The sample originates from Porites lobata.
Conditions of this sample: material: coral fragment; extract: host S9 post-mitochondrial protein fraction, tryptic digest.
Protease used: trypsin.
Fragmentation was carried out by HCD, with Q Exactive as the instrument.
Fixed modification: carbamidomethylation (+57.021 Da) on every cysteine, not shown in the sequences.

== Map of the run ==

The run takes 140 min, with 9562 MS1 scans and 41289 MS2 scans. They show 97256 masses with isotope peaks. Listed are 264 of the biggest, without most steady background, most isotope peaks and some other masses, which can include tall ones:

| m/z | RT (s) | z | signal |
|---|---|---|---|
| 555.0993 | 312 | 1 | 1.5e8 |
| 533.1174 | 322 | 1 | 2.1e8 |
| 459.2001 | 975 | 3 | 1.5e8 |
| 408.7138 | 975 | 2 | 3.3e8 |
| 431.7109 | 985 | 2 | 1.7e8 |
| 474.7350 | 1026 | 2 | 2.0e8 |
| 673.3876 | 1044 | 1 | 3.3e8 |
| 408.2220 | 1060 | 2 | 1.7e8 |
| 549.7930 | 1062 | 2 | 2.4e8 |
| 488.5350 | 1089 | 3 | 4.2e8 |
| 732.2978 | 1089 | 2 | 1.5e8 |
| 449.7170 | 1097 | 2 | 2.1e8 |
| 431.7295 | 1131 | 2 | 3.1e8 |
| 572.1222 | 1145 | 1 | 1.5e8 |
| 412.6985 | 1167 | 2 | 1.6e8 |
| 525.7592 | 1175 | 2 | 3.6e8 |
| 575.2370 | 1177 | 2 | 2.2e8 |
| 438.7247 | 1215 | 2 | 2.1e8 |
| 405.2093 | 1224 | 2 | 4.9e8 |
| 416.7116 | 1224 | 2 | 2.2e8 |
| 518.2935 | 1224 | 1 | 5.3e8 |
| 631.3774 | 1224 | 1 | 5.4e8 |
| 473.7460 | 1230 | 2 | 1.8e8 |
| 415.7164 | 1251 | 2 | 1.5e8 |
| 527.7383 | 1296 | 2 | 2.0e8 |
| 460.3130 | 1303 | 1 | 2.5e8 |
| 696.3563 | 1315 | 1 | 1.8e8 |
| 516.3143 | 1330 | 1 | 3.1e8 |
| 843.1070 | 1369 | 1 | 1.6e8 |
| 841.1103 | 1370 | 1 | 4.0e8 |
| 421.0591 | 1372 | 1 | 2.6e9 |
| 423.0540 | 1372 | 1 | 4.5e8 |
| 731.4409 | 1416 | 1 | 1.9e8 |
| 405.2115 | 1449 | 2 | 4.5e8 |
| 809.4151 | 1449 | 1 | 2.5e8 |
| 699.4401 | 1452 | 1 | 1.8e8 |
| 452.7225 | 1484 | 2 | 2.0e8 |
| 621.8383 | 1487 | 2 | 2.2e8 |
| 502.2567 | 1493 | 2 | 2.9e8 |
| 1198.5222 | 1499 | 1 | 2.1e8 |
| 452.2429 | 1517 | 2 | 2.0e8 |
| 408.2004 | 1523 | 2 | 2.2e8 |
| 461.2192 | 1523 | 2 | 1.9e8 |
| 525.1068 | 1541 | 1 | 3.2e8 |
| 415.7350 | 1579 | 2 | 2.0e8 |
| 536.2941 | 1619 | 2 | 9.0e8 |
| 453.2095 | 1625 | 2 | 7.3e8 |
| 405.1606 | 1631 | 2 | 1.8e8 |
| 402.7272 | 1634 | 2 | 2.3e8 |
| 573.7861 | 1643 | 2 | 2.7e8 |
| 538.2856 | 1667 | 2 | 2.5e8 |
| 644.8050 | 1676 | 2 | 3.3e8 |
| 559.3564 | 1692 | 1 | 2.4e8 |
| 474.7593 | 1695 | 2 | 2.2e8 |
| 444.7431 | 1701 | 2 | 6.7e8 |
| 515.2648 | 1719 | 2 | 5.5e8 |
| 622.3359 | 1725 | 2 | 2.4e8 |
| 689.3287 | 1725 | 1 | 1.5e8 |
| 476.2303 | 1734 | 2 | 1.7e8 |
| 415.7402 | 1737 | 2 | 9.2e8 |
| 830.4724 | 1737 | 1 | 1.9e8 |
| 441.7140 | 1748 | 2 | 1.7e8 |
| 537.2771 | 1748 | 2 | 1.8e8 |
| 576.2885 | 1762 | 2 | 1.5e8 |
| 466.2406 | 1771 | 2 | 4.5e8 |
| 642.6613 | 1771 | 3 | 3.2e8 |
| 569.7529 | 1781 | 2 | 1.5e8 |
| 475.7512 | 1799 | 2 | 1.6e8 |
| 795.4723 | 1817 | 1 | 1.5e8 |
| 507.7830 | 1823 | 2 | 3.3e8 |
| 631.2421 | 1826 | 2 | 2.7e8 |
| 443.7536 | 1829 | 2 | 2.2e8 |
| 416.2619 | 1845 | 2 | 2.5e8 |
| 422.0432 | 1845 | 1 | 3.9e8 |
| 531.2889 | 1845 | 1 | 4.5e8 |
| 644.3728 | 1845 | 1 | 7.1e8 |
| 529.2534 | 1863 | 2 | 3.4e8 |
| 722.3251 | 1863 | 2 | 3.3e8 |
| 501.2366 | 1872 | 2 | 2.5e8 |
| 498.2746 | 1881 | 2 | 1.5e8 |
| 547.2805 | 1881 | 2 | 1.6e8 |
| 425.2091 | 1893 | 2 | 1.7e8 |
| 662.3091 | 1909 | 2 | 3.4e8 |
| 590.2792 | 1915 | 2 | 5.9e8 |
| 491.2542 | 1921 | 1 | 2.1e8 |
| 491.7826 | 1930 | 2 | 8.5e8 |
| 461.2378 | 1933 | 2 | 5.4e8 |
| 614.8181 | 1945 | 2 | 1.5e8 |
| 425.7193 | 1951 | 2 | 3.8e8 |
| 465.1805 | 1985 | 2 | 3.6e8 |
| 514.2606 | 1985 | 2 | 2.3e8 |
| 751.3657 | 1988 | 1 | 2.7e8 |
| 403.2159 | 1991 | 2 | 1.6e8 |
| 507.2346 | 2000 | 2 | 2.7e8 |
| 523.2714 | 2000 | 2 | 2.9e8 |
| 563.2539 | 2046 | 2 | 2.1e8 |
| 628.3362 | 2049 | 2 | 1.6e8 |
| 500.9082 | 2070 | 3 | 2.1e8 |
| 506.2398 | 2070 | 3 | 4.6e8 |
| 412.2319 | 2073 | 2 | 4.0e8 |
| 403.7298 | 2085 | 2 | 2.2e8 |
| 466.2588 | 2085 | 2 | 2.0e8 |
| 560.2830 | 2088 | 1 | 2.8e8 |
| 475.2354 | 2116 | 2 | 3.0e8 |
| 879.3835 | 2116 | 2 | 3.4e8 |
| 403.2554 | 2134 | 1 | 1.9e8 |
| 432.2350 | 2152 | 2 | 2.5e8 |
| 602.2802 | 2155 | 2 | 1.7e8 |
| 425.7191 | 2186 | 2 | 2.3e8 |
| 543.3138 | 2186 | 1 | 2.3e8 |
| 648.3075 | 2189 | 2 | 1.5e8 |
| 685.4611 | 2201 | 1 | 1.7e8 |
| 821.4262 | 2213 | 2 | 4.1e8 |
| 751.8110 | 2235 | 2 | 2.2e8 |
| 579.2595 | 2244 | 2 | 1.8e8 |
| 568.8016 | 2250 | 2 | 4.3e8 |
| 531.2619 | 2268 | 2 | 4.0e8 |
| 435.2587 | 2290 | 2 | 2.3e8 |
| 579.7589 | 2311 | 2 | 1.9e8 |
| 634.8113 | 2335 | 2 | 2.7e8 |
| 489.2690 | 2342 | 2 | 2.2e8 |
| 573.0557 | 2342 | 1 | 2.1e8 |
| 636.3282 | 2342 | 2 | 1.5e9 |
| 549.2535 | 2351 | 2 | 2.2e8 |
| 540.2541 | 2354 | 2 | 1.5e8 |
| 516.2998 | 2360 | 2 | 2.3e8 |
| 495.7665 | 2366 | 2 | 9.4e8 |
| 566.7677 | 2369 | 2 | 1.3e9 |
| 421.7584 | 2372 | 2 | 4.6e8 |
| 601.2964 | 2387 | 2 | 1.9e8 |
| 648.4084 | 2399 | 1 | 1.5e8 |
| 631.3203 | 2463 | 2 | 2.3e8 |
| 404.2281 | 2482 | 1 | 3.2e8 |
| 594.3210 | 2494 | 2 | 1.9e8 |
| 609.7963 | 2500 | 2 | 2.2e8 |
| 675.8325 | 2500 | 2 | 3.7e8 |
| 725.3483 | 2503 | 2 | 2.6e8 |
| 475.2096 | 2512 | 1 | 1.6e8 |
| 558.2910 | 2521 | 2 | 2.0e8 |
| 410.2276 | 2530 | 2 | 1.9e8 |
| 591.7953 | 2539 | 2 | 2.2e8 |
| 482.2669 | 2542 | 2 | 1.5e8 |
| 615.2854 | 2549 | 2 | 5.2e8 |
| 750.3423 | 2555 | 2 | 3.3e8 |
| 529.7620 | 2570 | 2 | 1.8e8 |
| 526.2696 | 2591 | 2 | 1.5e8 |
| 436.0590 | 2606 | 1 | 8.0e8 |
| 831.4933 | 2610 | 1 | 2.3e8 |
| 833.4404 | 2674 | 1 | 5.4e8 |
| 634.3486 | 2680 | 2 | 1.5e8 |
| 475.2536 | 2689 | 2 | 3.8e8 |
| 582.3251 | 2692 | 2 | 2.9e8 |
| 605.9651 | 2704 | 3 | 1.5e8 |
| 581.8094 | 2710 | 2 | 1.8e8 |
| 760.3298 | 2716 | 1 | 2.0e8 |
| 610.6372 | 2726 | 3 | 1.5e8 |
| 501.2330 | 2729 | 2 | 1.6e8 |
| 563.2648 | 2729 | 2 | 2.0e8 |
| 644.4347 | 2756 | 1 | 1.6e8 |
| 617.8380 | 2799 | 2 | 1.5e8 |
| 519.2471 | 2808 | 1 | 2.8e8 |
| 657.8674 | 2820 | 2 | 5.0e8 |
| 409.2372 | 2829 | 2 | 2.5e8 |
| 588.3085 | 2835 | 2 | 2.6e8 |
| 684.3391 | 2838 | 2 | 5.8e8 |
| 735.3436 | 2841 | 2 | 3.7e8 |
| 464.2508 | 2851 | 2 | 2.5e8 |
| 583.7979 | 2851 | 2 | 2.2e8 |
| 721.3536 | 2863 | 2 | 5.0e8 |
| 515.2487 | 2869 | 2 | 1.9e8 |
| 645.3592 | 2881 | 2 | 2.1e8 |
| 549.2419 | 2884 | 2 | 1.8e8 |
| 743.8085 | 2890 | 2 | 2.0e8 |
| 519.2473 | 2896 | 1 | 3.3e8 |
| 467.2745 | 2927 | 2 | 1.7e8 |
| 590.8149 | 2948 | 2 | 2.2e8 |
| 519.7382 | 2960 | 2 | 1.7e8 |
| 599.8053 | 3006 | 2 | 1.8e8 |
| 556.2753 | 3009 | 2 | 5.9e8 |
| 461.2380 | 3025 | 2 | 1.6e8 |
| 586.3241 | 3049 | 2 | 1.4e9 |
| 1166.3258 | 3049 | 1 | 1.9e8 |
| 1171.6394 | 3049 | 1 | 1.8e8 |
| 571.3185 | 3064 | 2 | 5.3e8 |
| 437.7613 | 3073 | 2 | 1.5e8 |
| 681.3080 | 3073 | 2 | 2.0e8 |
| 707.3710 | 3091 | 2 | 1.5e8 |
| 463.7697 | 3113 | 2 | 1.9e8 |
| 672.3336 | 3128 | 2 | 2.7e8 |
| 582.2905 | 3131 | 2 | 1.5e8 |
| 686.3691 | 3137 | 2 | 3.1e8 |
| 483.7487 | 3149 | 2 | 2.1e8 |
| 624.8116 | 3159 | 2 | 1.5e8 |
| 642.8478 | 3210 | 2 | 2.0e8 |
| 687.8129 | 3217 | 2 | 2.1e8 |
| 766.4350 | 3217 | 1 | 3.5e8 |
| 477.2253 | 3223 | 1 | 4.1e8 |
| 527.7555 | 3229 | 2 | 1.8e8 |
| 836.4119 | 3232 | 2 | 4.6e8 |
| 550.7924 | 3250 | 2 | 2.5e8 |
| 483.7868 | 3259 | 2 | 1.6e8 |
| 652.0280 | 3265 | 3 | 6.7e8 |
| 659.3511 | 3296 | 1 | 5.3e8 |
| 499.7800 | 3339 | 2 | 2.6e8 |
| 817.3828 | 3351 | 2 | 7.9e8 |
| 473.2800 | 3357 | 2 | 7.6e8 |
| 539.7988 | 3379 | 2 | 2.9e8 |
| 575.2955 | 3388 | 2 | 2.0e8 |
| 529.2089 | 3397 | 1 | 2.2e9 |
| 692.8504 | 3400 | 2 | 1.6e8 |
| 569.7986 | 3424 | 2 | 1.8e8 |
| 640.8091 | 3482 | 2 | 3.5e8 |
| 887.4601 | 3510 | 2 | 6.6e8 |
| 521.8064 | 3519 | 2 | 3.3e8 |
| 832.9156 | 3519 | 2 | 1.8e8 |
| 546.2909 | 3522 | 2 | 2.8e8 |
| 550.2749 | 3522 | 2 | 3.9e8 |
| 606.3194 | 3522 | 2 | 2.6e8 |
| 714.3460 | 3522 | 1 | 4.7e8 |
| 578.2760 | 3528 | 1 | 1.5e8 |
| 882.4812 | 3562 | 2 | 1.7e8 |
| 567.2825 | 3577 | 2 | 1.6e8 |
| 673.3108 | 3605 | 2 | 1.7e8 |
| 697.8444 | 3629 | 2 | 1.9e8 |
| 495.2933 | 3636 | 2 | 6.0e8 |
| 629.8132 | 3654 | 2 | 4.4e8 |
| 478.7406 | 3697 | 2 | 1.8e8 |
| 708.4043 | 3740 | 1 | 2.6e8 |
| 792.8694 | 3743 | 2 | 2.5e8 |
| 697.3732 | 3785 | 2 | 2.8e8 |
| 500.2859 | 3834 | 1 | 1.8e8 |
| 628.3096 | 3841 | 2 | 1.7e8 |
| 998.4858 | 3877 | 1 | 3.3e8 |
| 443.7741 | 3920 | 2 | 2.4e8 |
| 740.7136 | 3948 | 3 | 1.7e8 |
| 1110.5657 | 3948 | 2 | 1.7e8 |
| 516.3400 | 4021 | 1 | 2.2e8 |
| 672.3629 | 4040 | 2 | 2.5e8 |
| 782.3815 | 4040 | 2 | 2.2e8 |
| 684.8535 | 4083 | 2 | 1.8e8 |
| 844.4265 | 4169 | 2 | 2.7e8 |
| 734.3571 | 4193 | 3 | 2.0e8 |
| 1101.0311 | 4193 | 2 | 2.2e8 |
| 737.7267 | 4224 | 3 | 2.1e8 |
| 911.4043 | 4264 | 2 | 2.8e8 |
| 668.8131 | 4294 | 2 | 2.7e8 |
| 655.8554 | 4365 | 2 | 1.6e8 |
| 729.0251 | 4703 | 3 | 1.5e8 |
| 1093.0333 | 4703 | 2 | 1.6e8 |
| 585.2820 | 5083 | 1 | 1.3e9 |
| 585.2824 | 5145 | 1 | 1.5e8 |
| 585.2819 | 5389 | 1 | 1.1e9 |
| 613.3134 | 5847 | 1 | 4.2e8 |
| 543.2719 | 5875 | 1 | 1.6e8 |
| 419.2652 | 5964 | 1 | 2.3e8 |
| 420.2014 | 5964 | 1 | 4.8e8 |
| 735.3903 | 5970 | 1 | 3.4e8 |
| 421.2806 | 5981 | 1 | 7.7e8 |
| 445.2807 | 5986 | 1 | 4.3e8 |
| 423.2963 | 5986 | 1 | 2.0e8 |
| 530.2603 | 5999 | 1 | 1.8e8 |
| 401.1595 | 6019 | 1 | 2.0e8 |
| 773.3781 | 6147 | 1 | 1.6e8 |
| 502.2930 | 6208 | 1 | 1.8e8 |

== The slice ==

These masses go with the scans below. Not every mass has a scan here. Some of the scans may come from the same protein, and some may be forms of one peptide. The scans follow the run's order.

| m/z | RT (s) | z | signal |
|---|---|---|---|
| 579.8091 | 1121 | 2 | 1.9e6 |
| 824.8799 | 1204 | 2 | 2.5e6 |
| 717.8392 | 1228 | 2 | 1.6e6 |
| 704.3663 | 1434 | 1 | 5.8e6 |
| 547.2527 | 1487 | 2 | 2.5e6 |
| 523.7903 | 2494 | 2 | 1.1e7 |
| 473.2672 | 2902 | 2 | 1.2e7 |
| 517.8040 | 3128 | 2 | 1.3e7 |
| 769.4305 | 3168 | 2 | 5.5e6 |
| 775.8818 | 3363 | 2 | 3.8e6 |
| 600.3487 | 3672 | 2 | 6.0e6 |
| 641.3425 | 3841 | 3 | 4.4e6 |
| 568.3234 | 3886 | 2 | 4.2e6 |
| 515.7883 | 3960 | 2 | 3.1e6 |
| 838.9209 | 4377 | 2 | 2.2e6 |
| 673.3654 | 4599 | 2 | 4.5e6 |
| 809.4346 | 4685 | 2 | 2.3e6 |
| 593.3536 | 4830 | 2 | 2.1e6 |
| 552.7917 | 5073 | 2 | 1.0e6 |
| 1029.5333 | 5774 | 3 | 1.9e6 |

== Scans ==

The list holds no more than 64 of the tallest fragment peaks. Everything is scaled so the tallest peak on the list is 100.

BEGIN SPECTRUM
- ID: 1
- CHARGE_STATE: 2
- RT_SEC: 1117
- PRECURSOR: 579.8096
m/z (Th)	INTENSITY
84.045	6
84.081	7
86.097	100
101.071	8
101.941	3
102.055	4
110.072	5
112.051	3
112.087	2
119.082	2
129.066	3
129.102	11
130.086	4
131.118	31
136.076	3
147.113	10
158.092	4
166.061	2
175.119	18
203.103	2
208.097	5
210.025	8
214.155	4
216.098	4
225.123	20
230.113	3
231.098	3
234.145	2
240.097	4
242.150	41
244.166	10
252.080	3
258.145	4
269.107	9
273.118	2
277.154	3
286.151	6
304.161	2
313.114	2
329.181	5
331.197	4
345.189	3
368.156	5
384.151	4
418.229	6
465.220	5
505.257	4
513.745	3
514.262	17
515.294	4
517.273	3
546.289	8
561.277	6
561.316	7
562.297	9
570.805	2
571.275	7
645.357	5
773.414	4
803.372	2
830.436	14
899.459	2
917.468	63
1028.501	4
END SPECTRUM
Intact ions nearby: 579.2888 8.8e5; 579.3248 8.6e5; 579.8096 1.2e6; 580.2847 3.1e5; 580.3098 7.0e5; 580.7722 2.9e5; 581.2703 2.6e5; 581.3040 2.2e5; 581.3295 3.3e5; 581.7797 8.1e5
Assignment: IQSGGAVQSSPK - 99%
Assigned peaks: imm(L/I) at 86.097, y10 at 917.468, b2 at 242.150, b2-NH3 at 225.123, b6 at 514.262, y9 at 830.436, y1-H2O at 129.102, y2 at 244.166, y1 at 147.113, imm(Q) at 101.071, y5 at 546.289, imm(K-NH3) at 84.081, imm(Q-NH3) at 84.045, y4 at 418.229, y6 at 645.357, b3 at 329.181, y11-NH3 at 1028.501, y3 at 331.197, y1-NH3 at 130.086, y8 at 773.414, internal-QS at 216.098, a2 at 214.155, internal-GA at 129.066, p-H2O 2+ at 570.805, y10-H2O at 899.459, internal-QSG at 273.118

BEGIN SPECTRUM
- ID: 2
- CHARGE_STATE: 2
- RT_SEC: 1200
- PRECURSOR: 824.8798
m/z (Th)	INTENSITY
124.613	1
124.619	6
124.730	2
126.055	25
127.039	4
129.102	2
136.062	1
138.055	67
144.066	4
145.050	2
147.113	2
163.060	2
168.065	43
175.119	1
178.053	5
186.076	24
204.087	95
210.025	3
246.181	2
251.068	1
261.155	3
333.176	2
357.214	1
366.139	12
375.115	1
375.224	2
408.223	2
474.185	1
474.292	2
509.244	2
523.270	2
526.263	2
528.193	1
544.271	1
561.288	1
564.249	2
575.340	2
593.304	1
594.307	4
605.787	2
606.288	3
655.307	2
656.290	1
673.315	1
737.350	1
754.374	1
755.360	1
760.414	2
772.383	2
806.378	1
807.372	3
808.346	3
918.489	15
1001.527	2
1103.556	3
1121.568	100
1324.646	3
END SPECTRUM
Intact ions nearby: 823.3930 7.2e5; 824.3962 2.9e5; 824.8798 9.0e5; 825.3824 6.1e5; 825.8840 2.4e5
Assignment: GTN(+730.26)ATVEVK - 90%
Assigned peaks: Y1 at 1121.568, ox HexNAc at 204.087, ox HexNAc fragment at 138.055, ox HexNAc-2H2O at 168.065, ox HexNAc-H2O at 186.076, Y0 at 918.489, ox HexHexNAc at 366.139, ox HexNAc fragment at 144.066, Y2 at 1324.646, y7 at 760.414, y2 at 246.181, b6-H2O at 526.263, b7-H2O at 655.307, y4 at 474.292, y1 at 147.113, y5 at 575.340, y3 at 375.224, b8 at 772.383, y1-H2O at 129.102, b6 at 544.271, b8-NH3 at 755.360, b8-H2O at 754.374, b7 at 673.315, ox Hex2HexNAc at 528.193, b7-NH3 at 656.290, Y1 2+ at 561.288, y3-H2O at 357.214

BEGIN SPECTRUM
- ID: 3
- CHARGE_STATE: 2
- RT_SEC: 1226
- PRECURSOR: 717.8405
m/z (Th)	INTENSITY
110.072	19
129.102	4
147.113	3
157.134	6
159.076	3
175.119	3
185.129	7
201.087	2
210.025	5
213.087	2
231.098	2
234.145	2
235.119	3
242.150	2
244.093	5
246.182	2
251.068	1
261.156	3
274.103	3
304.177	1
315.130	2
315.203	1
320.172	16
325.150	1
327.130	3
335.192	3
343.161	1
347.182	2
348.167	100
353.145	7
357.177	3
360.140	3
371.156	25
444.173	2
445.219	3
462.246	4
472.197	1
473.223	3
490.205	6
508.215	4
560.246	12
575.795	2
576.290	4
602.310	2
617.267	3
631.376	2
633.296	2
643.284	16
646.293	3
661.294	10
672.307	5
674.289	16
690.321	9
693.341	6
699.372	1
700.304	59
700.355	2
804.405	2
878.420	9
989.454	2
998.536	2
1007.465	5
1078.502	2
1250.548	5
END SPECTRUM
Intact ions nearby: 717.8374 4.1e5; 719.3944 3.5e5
Assignment: LAGDAEGQGTAETSK - 99%
Assigned peaks: y14 2+ at 661.294, y9 at 878.420, b2 at 185.129, y7 at 693.341, a2 at 157.134, y10 at 1007.465, y13 at 1250.548, y1-H2O at 129.102, y1 at 147.113, b4 at 357.177, y3 at 335.192, y13-NH3 2+ at 617.267, y11 at 1078.502, y2 at 234.145, b3 at 242.150, y10-H2O at 989.454

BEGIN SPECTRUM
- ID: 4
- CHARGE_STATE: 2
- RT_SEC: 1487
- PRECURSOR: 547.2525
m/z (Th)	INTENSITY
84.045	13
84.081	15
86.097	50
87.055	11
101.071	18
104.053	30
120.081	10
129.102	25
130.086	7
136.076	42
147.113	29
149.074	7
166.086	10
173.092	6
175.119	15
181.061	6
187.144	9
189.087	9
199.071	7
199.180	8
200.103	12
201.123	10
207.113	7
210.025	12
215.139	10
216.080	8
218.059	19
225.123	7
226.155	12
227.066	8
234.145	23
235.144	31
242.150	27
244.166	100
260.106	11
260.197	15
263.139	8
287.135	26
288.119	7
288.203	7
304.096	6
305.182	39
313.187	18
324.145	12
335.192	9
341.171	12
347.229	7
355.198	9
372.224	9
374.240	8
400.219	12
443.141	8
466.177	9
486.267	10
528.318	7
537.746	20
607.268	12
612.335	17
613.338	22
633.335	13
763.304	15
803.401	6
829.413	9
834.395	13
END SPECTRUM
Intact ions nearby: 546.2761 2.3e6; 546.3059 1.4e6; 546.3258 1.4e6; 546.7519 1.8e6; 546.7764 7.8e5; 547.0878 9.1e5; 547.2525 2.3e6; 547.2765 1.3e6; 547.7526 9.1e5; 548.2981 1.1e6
Assignment: QDDTFNQPK picked at isotope +1 - 99%
Assigned peaks: y2 at 244.166, y1 at 147.113, y1-H2O at 129.102, p-H2O 2+ at 537.746, a1 at 101.071, imm(K-NH3) at 84.081, y5 at 633.335, imm(Q-NH3) at 84.045, y2-H2O at 226.155, imm(N) at 87.055, imm(F) at 120.081, y4 at 486.267, y3 at 372.224, y3-NH3 at 355.198, b4-NH3 at 443.141, b2-NH3 at 227.066, y1-NH3 at 130.086

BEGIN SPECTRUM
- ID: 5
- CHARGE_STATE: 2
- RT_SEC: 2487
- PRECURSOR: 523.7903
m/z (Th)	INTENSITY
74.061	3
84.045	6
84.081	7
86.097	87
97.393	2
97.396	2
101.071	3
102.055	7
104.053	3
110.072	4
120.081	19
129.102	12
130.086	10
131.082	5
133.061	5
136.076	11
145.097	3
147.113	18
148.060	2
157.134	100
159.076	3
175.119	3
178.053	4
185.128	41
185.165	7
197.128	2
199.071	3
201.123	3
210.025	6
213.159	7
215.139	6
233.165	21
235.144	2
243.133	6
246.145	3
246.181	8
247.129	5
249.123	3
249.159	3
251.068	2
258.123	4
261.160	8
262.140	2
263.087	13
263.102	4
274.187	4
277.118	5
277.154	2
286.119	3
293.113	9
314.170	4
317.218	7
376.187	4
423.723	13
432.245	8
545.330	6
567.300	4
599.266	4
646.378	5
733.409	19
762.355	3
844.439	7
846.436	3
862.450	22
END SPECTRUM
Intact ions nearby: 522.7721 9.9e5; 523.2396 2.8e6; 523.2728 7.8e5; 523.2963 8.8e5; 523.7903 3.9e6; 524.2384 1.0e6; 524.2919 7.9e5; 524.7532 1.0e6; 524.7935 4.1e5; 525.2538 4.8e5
Assignment: ALESTIDAVK - 99%
Assigned peaks: a2 at 157.134, imm(L/I) at 86.097, b2 at 185.128, y8 at 862.450, y7 at 733.409, y1 at 147.113, y1-H2O at 129.102, y1-NH3 at 130.086, y4 at 432.245, y2 at 246.181, imm(K-NH3) at 84.081, imm(E) at 102.055, y3 at 317.218, y8-H2O at 844.439, imm(E-H2O) at 84.045, internal-TI at 215.139, internal-LE at 243.133, y5 at 545.330, y6 at 646.378, b3 at 314.170, imm(T) at 74.061, internal-TI-H2O at 197.128

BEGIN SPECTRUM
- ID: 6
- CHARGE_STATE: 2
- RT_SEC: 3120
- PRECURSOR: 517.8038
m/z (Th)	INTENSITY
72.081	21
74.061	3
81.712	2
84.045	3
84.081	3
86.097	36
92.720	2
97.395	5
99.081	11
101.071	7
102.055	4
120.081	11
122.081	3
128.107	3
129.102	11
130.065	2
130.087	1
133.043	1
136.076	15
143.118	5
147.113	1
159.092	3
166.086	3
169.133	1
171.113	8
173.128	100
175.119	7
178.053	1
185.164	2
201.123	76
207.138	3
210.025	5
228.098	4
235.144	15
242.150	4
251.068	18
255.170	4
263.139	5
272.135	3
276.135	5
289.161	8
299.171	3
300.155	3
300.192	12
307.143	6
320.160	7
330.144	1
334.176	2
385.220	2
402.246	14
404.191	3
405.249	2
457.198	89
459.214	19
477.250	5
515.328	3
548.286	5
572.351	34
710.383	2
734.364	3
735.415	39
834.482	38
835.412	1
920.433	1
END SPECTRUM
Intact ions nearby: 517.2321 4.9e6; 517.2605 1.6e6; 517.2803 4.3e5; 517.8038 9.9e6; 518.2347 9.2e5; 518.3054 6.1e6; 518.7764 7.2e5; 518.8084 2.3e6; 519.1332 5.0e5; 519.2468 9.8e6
Assignment: TVVYGIIGGR - 99%
Assigned peaks: a2 at 173.128, b2 at 201.123, y7 at 735.415, y8 at 834.482, imm(L/I) at 86.097, y6 at 572.351, imm(V) at 72.081, imm(Y) at 136.076, internal-VY-CO at 235.144, y4 at 402.246, b3 at 300.192, internal-GI at 171.113, y3 at 289.161, internal-VYG at 320.160, y1 at 175.119, internal-VY at 263.139, internal-GI-CO at 143.118, a1 at 74.061, y3-NH3 at 272.135, y5 at 515.328, internal-YGI at 334.176, y4-NH3 at 385.220

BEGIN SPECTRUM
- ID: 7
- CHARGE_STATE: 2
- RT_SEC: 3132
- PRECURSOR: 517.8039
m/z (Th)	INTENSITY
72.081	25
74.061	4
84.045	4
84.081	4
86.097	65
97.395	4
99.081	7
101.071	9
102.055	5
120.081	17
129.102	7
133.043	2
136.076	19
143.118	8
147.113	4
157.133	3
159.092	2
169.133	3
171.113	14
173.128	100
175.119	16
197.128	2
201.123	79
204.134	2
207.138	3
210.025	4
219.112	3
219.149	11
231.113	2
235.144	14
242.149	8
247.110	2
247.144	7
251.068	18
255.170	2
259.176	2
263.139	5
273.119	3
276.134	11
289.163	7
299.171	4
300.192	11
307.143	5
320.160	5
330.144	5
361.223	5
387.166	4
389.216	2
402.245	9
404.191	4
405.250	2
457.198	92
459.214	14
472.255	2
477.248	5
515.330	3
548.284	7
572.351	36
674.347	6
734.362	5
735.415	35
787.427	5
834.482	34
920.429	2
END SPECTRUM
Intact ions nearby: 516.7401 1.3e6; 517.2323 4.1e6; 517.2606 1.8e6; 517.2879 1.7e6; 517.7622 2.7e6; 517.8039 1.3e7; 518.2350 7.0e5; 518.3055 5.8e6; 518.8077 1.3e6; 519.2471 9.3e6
Same precursor as scan 6 and at about the same time. The peaks in common include scan 6's b3, y1, y3, y4, y5, y6, y7 and y8.
Assignment: TVVYGIIGGR - 99%
Assigned peaks: a2 at 173.128, b2 at 201.123, imm(L/I) at 86.097, y6 at 572.351, y7 at 735.415, y8 at 834.482, imm(V) at 72.081, imm(Y) at 136.076, y1 at 175.119, internal-VY-CO at 235.144, internal-GI at 171.113, b3 at 300.192, y4 at 402.245, internal-GI-CO at 143.118, y3 at 289.163, internal-VY at 263.139, internal-VYG at 320.160, a1 at 74.061, y5 at 515.330

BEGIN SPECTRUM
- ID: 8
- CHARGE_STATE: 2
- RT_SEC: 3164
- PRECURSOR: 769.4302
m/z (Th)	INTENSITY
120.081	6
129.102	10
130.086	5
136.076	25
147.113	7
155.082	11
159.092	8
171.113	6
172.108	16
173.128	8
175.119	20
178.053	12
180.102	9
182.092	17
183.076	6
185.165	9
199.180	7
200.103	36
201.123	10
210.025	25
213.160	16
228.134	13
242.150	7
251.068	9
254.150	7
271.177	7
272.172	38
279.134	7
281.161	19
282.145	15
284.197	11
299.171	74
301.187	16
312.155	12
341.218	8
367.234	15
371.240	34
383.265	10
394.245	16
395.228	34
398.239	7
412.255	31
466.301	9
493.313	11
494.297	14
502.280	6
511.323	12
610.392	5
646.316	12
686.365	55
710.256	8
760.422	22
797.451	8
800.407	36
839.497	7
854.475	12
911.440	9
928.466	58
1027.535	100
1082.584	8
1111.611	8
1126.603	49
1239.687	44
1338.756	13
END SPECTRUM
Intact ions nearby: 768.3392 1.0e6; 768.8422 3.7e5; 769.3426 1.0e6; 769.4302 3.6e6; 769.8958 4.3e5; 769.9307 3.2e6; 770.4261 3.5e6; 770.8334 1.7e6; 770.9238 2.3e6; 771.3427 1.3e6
Assignment: QAVLVVQNPSMPVR - 99%
Assigned peaks: y9 at 1027.535, b3 at 299.171, y8 at 928.466, y6 at 686.365, y10 at 1126.603, y11 at 1239.687, b2 at 200.103, y7 at 800.407, y3 at 371.240, b4-NH3 at 395.228, b4 at 412.255, p-H2O 2+ at 760.422, y1 at 175.119, b3-H2O at 281.161, b2-H2O at 182.092, a2 at 172.108, b4-H2O at 394.245, internal-VL at 213.160, b3-NH3 at 282.145, b5-NH3 at 494.297, y12 at 1338.756, internal-VQ at 228.134, b5 at 511.323, internal-AVL at 284.197, b5-H2O at 493.313, internal-AVLV at 383.265, y8-NH3 at 911.440, internal-VL-CO at 185.165, a3 at 271.177, internal-AV at 171.113, y4 at 502.280, b2-NH3 at 183.076, b6 at 610.392

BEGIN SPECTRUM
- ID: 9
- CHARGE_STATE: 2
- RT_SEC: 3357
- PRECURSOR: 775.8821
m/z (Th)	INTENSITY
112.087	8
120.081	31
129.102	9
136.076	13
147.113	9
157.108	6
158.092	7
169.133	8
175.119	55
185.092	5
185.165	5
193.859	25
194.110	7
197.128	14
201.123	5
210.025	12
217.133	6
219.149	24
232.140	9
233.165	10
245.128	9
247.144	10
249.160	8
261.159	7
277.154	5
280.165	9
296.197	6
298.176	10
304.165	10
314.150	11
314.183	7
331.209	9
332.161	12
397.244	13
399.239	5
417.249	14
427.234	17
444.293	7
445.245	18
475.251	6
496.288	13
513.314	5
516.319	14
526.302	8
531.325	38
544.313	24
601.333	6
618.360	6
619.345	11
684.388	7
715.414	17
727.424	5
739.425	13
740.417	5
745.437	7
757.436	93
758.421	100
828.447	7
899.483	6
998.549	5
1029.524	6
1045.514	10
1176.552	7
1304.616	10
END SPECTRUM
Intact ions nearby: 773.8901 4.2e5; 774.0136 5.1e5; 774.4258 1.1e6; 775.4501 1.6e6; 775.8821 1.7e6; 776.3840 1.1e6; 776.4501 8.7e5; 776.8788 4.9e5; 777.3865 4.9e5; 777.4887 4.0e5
Assignment: FVGAMAQELEAQEK - 90%
Assigned peaks: imm(F) at 120.081, a2 at 219.149, b3 at 304.165, b2 at 247.144, y12 at 1304.616, y9 at 1045.514, y1 at 147.113, y1-H2O at 129.102, y10 at 1176.552, y4 at 475.251

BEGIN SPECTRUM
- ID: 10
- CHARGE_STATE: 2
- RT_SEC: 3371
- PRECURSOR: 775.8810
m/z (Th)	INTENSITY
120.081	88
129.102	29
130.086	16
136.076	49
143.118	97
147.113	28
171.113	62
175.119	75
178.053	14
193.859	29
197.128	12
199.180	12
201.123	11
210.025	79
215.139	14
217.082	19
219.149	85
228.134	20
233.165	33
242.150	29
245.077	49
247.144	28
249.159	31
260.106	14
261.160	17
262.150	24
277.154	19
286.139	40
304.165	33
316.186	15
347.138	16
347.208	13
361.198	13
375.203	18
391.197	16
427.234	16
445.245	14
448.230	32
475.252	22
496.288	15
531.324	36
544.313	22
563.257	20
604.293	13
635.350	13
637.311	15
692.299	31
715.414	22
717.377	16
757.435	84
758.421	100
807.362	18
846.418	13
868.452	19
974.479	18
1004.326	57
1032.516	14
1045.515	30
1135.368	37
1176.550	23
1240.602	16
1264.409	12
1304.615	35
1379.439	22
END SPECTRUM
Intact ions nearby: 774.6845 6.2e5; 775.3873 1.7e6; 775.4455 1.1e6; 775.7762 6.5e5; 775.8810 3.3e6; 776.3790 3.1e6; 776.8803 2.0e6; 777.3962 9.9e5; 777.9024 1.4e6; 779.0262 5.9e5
The same precursor as scan 9 and at about the same time. The peaks in common include scan 9's b2, b3, y1, y4, y9, y10 and y12.
Assignment: FVGAMAQELEAQEK - 99%
Assigned peaks: imm(F) at 120.081, a2 at 219.149, y12 at 1304.615, b3 at 304.165, y9 at 1045.515, y1-H2O at 129.102, y1 at 147.113, b2 at 247.144, y10 at 1176.550, y4 at 475.252, internal-VGA at 228.134, b4 at 375.203, y8 at 974.479, y1-NH3 at 130.086, y6 at 717.377, internal-GAM at 260.106, a4 at 347.208, y7 at 846.418, y5 at 604.293

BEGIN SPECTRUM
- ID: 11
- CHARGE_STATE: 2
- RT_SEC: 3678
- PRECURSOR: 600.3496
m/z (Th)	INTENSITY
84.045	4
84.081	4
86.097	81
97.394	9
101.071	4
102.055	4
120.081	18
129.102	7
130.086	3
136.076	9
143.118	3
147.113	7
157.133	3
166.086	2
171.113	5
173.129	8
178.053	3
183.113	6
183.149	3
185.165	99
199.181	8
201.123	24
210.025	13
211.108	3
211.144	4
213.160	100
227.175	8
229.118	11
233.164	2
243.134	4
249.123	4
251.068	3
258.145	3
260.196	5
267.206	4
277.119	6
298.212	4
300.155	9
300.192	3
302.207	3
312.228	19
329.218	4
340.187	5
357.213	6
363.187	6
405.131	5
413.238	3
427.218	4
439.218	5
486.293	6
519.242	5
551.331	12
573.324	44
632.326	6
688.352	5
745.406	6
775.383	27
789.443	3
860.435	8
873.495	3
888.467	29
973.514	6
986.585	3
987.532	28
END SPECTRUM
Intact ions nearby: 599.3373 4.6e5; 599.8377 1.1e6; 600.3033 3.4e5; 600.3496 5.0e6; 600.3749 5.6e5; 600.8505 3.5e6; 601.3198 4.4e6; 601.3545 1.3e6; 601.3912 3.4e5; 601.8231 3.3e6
Assignment: VLVISDPLTDK - 99%
Assigned peaks: b2 at 213.160, a2 at 185.165, imm(L/I) at 86.097, y5 at 573.324, y8 at 888.467, y9 at 987.532, y7 at 775.383, internal-IS at 201.123, b3 at 312.228, internal-IS-CO at 173.129, y1-H2O at 129.102, y1 at 147.113, y3 at 363.187, internal-IS-H2O at 183.113, y6 at 688.352, imm(K-NH3) at 84.081, internal-DPLT at 427.218, internal-PL at 211.144, y1-NH3 at 130.086, internal-VIS at 300.192, internal-PL-CO at 183.149
Probably mixed in: EVLDLLDQEK (2+), giving b2 at 229.118, y4 at 519.242, y5 at 632.326, y6 at 745.406, y7 at 860.435, y8 at 973.514

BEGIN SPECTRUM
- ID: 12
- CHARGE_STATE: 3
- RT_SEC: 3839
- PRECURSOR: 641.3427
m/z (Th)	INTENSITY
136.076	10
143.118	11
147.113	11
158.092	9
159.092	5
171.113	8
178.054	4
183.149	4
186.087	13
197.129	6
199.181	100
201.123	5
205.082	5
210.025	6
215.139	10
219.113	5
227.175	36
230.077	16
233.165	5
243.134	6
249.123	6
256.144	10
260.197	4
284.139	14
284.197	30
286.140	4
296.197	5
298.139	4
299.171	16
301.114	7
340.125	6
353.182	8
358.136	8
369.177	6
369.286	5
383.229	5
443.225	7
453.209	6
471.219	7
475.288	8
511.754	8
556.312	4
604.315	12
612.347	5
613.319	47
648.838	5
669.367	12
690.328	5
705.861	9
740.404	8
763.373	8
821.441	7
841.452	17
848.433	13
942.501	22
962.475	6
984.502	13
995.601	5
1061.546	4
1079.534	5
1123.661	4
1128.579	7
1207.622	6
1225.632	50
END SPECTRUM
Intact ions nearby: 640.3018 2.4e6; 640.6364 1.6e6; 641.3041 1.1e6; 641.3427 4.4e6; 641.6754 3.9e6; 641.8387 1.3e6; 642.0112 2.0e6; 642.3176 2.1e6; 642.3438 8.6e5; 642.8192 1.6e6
Assignment: no confident match

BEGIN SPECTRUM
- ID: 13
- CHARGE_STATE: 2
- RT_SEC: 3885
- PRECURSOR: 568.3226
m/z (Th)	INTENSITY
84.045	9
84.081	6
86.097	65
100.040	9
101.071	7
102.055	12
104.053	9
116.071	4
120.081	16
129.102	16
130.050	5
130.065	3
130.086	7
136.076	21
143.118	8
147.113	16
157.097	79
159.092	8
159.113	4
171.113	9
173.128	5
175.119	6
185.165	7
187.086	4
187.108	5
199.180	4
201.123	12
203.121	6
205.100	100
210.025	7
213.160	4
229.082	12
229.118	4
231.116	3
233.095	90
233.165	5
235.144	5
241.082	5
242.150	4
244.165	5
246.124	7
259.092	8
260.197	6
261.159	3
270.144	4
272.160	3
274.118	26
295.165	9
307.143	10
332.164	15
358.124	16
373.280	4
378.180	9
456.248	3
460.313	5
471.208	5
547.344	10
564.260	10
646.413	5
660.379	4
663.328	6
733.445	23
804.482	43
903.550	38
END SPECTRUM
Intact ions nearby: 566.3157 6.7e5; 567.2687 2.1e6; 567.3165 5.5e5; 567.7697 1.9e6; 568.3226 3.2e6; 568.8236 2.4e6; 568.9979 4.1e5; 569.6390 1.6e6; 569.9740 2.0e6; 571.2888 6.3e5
Assignment: TMVASVSSLLK - 99%
Assigned peaks: a2 at 205.100, b2 at 233.095, imm(L/I) at 86.097, y8 at 804.482, y9 at 903.550, y7 at 733.445, y1-H2O at 129.102, y1 at 147.113, b3 at 332.164, internal-SL at 201.123, y5 at 547.344, internal-VA at 171.113, imm(M) at 104.053, internal-VA-CO at 143.118, y1-NH3 at 130.086, imm(K-NH3) at 84.081, internal-MV-CO at 203.121, y2 at 260.197, internal-SV at 187.108, internal-SL-CO at 173.128, y6 at 646.413, y4 at 460.313, internal-SV-CO at 159.113, y3 at 373.280, internal-MV at 231.116

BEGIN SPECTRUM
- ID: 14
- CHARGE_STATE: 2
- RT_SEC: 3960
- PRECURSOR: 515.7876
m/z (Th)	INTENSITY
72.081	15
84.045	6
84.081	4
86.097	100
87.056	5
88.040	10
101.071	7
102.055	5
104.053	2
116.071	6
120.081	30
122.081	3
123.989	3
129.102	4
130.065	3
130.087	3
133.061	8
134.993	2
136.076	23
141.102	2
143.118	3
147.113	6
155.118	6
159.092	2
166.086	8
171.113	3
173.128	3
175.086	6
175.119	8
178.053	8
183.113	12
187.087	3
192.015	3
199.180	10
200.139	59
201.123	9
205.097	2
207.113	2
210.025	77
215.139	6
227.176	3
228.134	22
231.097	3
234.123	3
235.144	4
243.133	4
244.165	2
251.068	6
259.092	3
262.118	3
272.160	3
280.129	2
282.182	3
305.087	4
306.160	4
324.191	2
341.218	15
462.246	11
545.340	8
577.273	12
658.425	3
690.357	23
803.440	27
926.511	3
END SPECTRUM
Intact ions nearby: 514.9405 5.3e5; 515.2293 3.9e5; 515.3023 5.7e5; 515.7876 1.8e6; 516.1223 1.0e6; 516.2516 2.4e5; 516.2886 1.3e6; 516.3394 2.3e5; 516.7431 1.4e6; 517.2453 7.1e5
Assignment: NLLIDTWR - 99%
Assigned peaks: imm(L/I) at 86.097, a2 at 200.139, y6 at 803.440, y5 at 690.357, b2 at 228.134, b3 at 341.218, y4 at 577.273, y3 at 462.246, imm(D) at 88.040, internal-LL-CO at 199.180, y1 at 175.119, a1 at 87.056, internal-LL at 227.176, b3-NH3 at 324.191, imm(W) at 159.092

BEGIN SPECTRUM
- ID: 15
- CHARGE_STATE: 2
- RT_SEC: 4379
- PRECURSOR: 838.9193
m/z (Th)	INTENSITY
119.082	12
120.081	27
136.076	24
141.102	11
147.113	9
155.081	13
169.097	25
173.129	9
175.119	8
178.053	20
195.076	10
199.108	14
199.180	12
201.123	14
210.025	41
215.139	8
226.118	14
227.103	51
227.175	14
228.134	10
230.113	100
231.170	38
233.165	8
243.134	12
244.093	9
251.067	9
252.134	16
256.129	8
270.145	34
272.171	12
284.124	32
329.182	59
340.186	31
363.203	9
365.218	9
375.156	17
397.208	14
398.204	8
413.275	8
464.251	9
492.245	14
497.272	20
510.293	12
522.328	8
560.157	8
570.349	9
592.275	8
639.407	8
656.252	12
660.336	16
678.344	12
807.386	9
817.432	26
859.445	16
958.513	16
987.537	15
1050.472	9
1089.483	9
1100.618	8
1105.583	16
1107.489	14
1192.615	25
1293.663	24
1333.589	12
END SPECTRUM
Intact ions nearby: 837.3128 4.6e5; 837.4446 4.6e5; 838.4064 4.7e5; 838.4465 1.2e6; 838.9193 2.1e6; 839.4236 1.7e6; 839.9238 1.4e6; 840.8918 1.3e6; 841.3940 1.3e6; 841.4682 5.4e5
Assignment: TQVYSVEDQGPELLV - 99%
Assigned peaks: b2 at 230.113, b3 at 329.182, y2 at 231.170, internal-GPE at 284.124, internal-PEL at 340.186, imm(Y) at 136.076, b6-H2O at 660.336, b4 at 492.245, b10 at 1107.489, internal-GPEL at 397.208, b6 at 678.344, b12 at 1333.589, b9 at 1050.472, b10-H2O at 1089.483, a4 at 464.251, y5 at 570.349, b7 at 807.386

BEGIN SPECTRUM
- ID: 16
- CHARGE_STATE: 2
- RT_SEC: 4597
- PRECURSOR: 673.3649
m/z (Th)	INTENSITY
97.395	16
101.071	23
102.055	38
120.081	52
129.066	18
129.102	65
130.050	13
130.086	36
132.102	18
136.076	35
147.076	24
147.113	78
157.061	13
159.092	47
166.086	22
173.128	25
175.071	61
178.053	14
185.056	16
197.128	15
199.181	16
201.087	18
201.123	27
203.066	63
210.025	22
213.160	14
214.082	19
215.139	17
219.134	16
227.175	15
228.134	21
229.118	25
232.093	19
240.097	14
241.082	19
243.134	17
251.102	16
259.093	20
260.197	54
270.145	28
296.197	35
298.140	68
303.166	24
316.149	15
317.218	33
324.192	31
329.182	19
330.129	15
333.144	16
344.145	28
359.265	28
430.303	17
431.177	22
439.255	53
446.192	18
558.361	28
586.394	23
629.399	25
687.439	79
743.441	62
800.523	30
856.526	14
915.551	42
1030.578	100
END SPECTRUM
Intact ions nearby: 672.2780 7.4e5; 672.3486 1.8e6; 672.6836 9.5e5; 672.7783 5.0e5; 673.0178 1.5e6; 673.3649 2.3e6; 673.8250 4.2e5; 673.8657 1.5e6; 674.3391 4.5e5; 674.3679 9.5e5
Assignment: DSLDDLTNLVIK - 99%
Assigned peaks: y9 at 1030.578, y6 at 687.439, y1 at 147.113, b3-H2O at 298.140, y1-H2O at 129.102, b2 at 203.066, a2 at 175.071, y2 at 260.197, y8 at 915.551, y1-NH3 at 130.086, y7 at 800.523, y3 at 359.265, internal-LDD at 344.145, y5 at 586.394, b4 at 431.177, internal-LTN at 329.182, b2-H2O at 185.056, b3 at 316.149

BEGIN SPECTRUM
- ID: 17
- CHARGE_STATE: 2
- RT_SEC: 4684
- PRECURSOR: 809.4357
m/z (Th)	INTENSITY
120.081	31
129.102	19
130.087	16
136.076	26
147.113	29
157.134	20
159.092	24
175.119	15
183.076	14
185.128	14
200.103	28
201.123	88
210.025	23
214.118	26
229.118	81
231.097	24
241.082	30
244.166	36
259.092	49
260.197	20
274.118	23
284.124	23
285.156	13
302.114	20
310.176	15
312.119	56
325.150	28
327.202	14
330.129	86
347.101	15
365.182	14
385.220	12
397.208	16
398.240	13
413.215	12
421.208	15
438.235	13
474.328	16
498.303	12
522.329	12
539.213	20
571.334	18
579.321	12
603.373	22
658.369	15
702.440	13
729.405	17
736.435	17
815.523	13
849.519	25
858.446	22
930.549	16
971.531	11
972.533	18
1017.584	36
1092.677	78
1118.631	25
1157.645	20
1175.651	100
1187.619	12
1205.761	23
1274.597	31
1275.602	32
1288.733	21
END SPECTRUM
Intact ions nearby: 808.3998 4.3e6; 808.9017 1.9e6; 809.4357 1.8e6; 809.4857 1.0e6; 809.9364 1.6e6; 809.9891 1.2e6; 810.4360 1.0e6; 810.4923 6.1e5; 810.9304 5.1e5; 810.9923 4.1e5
Assignment: EEALGTSDLVETILK - 99%
Assigned peaks: y11 at 1175.651, b3 at 330.129, b3-H2O at 312.119, b2 at 259.092, y9 at 1017.584, b2-H2O at 241.082, y1 at 147.113, y10 at 1118.631, a2 at 231.097, y5 at 603.373, y12 at 1288.733, y11-H2O at 1157.645, y2 at 260.197, y1-H2O at 129.102, y4 at 474.328, y8 at 930.549, y1-NH3 at 130.087, y6 at 702.440, y7 at 815.523, y11-H2O 2+ at 579.321

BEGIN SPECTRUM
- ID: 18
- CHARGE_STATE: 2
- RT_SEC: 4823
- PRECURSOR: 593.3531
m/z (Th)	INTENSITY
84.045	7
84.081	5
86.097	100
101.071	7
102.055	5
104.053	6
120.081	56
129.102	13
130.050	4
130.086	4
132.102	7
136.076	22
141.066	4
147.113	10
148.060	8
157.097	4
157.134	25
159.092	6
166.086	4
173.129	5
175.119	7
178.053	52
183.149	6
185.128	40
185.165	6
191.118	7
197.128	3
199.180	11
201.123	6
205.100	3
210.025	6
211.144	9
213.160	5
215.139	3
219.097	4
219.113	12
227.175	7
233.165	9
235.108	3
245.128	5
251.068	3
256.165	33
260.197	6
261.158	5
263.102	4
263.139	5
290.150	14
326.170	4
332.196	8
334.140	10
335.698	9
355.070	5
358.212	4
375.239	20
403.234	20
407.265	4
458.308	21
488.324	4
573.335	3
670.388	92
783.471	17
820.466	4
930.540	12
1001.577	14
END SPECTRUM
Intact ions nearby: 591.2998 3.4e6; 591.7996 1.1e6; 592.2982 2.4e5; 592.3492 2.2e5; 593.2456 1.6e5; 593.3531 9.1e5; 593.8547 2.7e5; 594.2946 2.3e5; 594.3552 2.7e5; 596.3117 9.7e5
Assignment: LAAFIPDLLGR - 99%
Assigned peaks: imm(L/I) at 86.097, y6 at 670.388, imm(F) at 120.081, b2 at 185.128, b3 at 256.165, a2 at 157.134, y4 at 458.308, b4 at 403.234, a4 at 375.239, y7 at 783.471, y9 at 1001.577, internal-AAF at 290.150, internal-AF at 219.113, y8 at 930.540, internal-LL-CO at 199.180, internal-FI-CO at 233.165, internal-IP at 211.144, y6 2+ at 335.698, internal-AFI at 332.196, y1 at 175.119, internal-AF-CO at 191.118, internal-LL at 227.175, internal-IP-CO at 183.149, internal-FI at 261.158, internal-FIP at 358.212, internal-IPD at 326.170, y5 at 573.335

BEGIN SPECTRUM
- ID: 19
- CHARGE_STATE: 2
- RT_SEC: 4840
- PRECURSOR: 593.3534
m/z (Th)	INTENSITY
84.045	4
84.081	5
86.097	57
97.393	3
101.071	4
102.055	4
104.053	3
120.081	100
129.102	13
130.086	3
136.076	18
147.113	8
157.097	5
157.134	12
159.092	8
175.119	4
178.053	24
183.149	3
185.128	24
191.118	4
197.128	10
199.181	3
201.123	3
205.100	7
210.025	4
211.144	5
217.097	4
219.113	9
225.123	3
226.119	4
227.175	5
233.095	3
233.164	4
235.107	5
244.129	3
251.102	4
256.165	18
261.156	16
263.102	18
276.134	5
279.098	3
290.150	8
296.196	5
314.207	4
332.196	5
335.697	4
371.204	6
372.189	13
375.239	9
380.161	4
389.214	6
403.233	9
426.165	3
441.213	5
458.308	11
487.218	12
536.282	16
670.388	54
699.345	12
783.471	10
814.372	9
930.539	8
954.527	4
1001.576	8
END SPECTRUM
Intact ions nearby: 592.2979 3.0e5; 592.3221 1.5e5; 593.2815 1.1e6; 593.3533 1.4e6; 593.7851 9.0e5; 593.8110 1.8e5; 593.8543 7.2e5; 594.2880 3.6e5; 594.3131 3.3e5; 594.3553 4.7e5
The same precursor as scan 18 and at about the same time. The peaks in common include scan 18's b4, y1, y4, y6, y6 2+, y7, y8 and y9.
Assignment: LAAFIPDLLGR - 99%
Assigned peaks: imm(F) at 120.081, imm(L/I) at 86.097, y6 at 670.388, b2 at 185.128, b3 at 256.165, a2 at 157.134, y4 at 458.308, y7 at 783.471, b4 at 403.233, a4 at 375.239, internal-AF at 219.113, y9 at 1001.576, y8 at 930.539, internal-AAF at 290.150, internal-LL at 227.175, internal-IP at 211.144, internal-AFI at 332.196, internal-AF-CO at 191.118, y6 2+ at 335.697, y1 at 175.119, internal-IP-CO at 183.149, internal-LL-CO at 199.181

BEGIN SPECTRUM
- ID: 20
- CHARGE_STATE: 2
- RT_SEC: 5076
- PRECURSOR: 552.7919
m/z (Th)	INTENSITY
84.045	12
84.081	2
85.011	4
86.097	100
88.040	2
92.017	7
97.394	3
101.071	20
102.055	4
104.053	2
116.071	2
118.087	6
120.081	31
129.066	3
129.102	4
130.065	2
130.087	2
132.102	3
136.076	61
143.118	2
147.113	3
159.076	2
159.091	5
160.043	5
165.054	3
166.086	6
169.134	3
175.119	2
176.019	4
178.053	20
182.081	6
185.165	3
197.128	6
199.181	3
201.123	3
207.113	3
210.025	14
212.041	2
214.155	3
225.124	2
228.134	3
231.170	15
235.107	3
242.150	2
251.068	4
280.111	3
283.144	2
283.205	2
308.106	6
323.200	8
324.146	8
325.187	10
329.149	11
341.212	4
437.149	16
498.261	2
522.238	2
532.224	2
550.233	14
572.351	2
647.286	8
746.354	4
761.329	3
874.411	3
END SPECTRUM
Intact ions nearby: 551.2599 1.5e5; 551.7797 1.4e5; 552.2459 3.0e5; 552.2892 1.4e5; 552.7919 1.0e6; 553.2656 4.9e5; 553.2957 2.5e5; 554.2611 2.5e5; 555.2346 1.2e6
Assignment: CFELPVQIV - 99%
Assigned peaks: imm(L/I) at 86.097, imm(F) at 120.081, imm(Q) at 101.071, b3 at 437.149, y2 at 231.170, b4 at 550.233, imm(E-H2O) at 84.045, internal-PVQ at 325.187, b5 at 647.286, b2 at 308.106, internal-PV at 197.128, y1 at 118.087, b6 at 746.354, imm(E) at 102.055, a2 at 280.111, internal-PV-CO at 169.134, internal-QI-CO at 214.155, b7 at 874.411, internal-VQ at 228.134, internal-QI at 242.150, b4-H2O at 532.224, a4 at 522.238

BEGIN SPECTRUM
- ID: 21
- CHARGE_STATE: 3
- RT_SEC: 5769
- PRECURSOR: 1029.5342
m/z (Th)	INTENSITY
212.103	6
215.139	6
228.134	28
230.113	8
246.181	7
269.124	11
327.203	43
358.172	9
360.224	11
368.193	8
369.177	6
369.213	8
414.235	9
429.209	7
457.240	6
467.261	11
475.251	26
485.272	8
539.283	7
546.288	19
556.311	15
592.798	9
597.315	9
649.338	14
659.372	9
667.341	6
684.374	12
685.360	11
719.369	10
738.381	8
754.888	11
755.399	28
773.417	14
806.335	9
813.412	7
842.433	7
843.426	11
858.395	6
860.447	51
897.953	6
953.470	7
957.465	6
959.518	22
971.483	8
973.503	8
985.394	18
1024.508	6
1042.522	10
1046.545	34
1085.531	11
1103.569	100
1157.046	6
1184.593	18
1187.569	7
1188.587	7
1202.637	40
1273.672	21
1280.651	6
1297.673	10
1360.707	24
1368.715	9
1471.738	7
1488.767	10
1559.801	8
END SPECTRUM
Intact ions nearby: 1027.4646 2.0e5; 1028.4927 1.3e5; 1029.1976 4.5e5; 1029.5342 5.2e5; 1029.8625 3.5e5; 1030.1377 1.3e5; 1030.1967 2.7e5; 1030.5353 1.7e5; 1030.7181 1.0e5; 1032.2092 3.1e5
Assignment: NLVSAAQASQDVLASAAQSAVGSVSNLADNVK picked at isotope +1 - 99%
Assigned peaks: y11 at 1103.569, y8 at 860.447, b3 at 327.203, y12 at 1202.637, y10 at 1046.545, b2 at 228.134, b8 at 755.399, y4 at 475.251, y14 at 1360.707, y9 at 959.518, y13 at 1273.672, y5 at 546.288, b12 at 1184.593, b6 at 556.311, y7 at 773.417, b7 at 684.374, b5-H2O at 467.261, y3 at 360.224, b11 at 1085.531, y8-NH3 at 843.426, b13 at 1297.673, y15 at 1488.767, b14 at 1368.715, internal-SAAQ at 358.172, y6 at 659.372, b4 at 414.235, b5 at 485.272, internal-SAA at 230.113, y16 at 1559.801, b8-NH3 at 738.381, y2 at 246.181, b6-NH3 at 539.283, y15-NH3 at 1471.738, b9 at 842.433, b10-NH3 at 953.470, y4-H2O at 457.240, internal-SAA-H2O at 212.103, b7-NH3 at 667.341, b13-NH3 at 1280.651

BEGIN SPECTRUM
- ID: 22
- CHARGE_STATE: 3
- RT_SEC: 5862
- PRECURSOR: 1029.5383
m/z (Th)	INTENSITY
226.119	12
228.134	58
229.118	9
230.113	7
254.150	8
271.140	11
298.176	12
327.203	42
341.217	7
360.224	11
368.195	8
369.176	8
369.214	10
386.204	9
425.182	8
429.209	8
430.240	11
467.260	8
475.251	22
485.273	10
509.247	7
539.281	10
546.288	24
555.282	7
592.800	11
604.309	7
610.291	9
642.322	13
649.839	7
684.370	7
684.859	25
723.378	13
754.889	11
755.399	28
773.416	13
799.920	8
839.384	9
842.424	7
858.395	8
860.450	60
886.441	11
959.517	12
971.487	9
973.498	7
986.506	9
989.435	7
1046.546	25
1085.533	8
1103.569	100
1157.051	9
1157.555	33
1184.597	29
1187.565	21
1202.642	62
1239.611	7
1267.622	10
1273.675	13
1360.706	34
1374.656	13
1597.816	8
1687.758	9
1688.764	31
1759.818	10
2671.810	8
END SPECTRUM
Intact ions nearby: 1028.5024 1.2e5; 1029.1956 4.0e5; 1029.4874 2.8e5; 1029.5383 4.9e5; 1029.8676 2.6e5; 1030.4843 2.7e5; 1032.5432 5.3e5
Assignment: NLVSAAQASQDVLASAAQSAVGSVSNLADNVK picked at isotope +1 - 90%
Assigned peaks: y11 at 1103.569, y12 at 1202.642, y8 at 860.450, b2 at 228.134, b3 at 327.203, y14 at 1360.706, b12 at 1184.597, b8 at 755.399, y10 at 1046.546, y5 at 546.288, y4 at 475.251, y13 at 1273.675, y7 at 773.416, y9 at 959.517, internal-AAQ at 271.140, y3 at 360.224, y19-NH3 2+ at 886.441, b5 at 485.273, b6-NH3 at 539.281, internal-QSAV at 386.204, b5-H2O at 467.260, b17 at 1597.816, internal-SAA at 230.113, b7 at 684.370

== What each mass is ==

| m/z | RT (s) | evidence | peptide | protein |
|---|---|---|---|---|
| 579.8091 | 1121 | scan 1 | IQSGGAVQSSPK | Talin-1 (A0ABN8PF72) |
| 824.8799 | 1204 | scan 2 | GTN(+730.26)ATVEVK | MD-2-related lipid-recognition domain-containing protein (A0ABN8RT00) |
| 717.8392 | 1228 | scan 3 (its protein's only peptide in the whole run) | LAGDAEGQGTAETSK | Uncharacterized protein (A0ABN8NUY5) (rests on one peptide) |
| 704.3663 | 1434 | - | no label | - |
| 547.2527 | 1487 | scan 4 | QDDTFNQPK picked at isotope +1 | Insulin-degrading enzyme (A0ABN8NVW9) |
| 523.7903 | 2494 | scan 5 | ALESTIDAVK | Talin-1 (A0ABN8PF72) |
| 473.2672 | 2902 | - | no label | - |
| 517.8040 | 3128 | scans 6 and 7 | TVVYGIIGGR | MD-2-related lipid-recognition domain-containing protein (A0ABN8RT00) |
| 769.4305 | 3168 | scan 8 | QAVLVVQNPSMPVR | Talin-1 (A0ABN8PF72) |
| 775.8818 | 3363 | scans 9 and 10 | FVGAMAQELEAQEK | Talin-1 (A0ABN8PF72) |
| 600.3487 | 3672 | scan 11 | VLVISDPLTDK | Insulin-degrading enzyme (A0ABN8NVW9) |
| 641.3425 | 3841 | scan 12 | no label | - |
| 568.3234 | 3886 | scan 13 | TMVASVSSLLK | Talin-1 (A0ABN8PF72) |
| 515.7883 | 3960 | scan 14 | NLLIDTWR | Insulin-degrading enzyme (A0ABN8NVW9) |
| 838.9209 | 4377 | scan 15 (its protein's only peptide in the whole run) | TQVYSVEDQGPELLV | 26S proteasome non-ATPase regulatory subunit 13 (A0ABN8N8G7) (rests on one peptide) |
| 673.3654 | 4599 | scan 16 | DSLDDLTNLVIK | Insulin-degrading enzyme (A0ABN8NVW9) |
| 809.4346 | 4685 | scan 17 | EEALGTSDLVETILK | Insulin-degrading enzyme (A0ABN8NVW9) |
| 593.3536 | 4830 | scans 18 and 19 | LAAFIPDLLGR | Insulin-degrading enzyme (A0ABN8NVW9) |
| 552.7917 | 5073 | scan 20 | CFELPVQIV | MD-2-related lipid-recognition domain-containing protein (A0ABN8RT00) |
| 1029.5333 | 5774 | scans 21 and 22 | NLVSAAQASQDVLASAAQSAVGSVSNLADNVK picked at isotope +1 | Talin-1 (A0ABN8PF72) |

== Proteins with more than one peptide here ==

- Scans 1, 5, 8, 9, 10, 13, 21 and 22: 6 peptides of Talin-1 (PLOB_00042157, A0ABN8PF72). These scans cover residues 1968-1979, 2070-2101, 2158-2168, 2183-2206 and 2530-2543 of its 2572 residues.
- Scans 2, 6, 7 and 20: 3 peptides of MD-2-related lipid-recognition domain-containing protein (PLOB_00027105, A0ABN8RT00). These scans cover residues 118-126, 138-147 and 207-215 of its 215 residues.
- Scans 4, 11, 14, 16, 17, 18 and 19: 6 peptides of Insulin-degrading enzyme (PLOB_00030460, A0ABN8NVW9). These scans cover residues 32-42, 150-157, 219-230, 520-528, 669-679 and 693-707 of its 978 residues.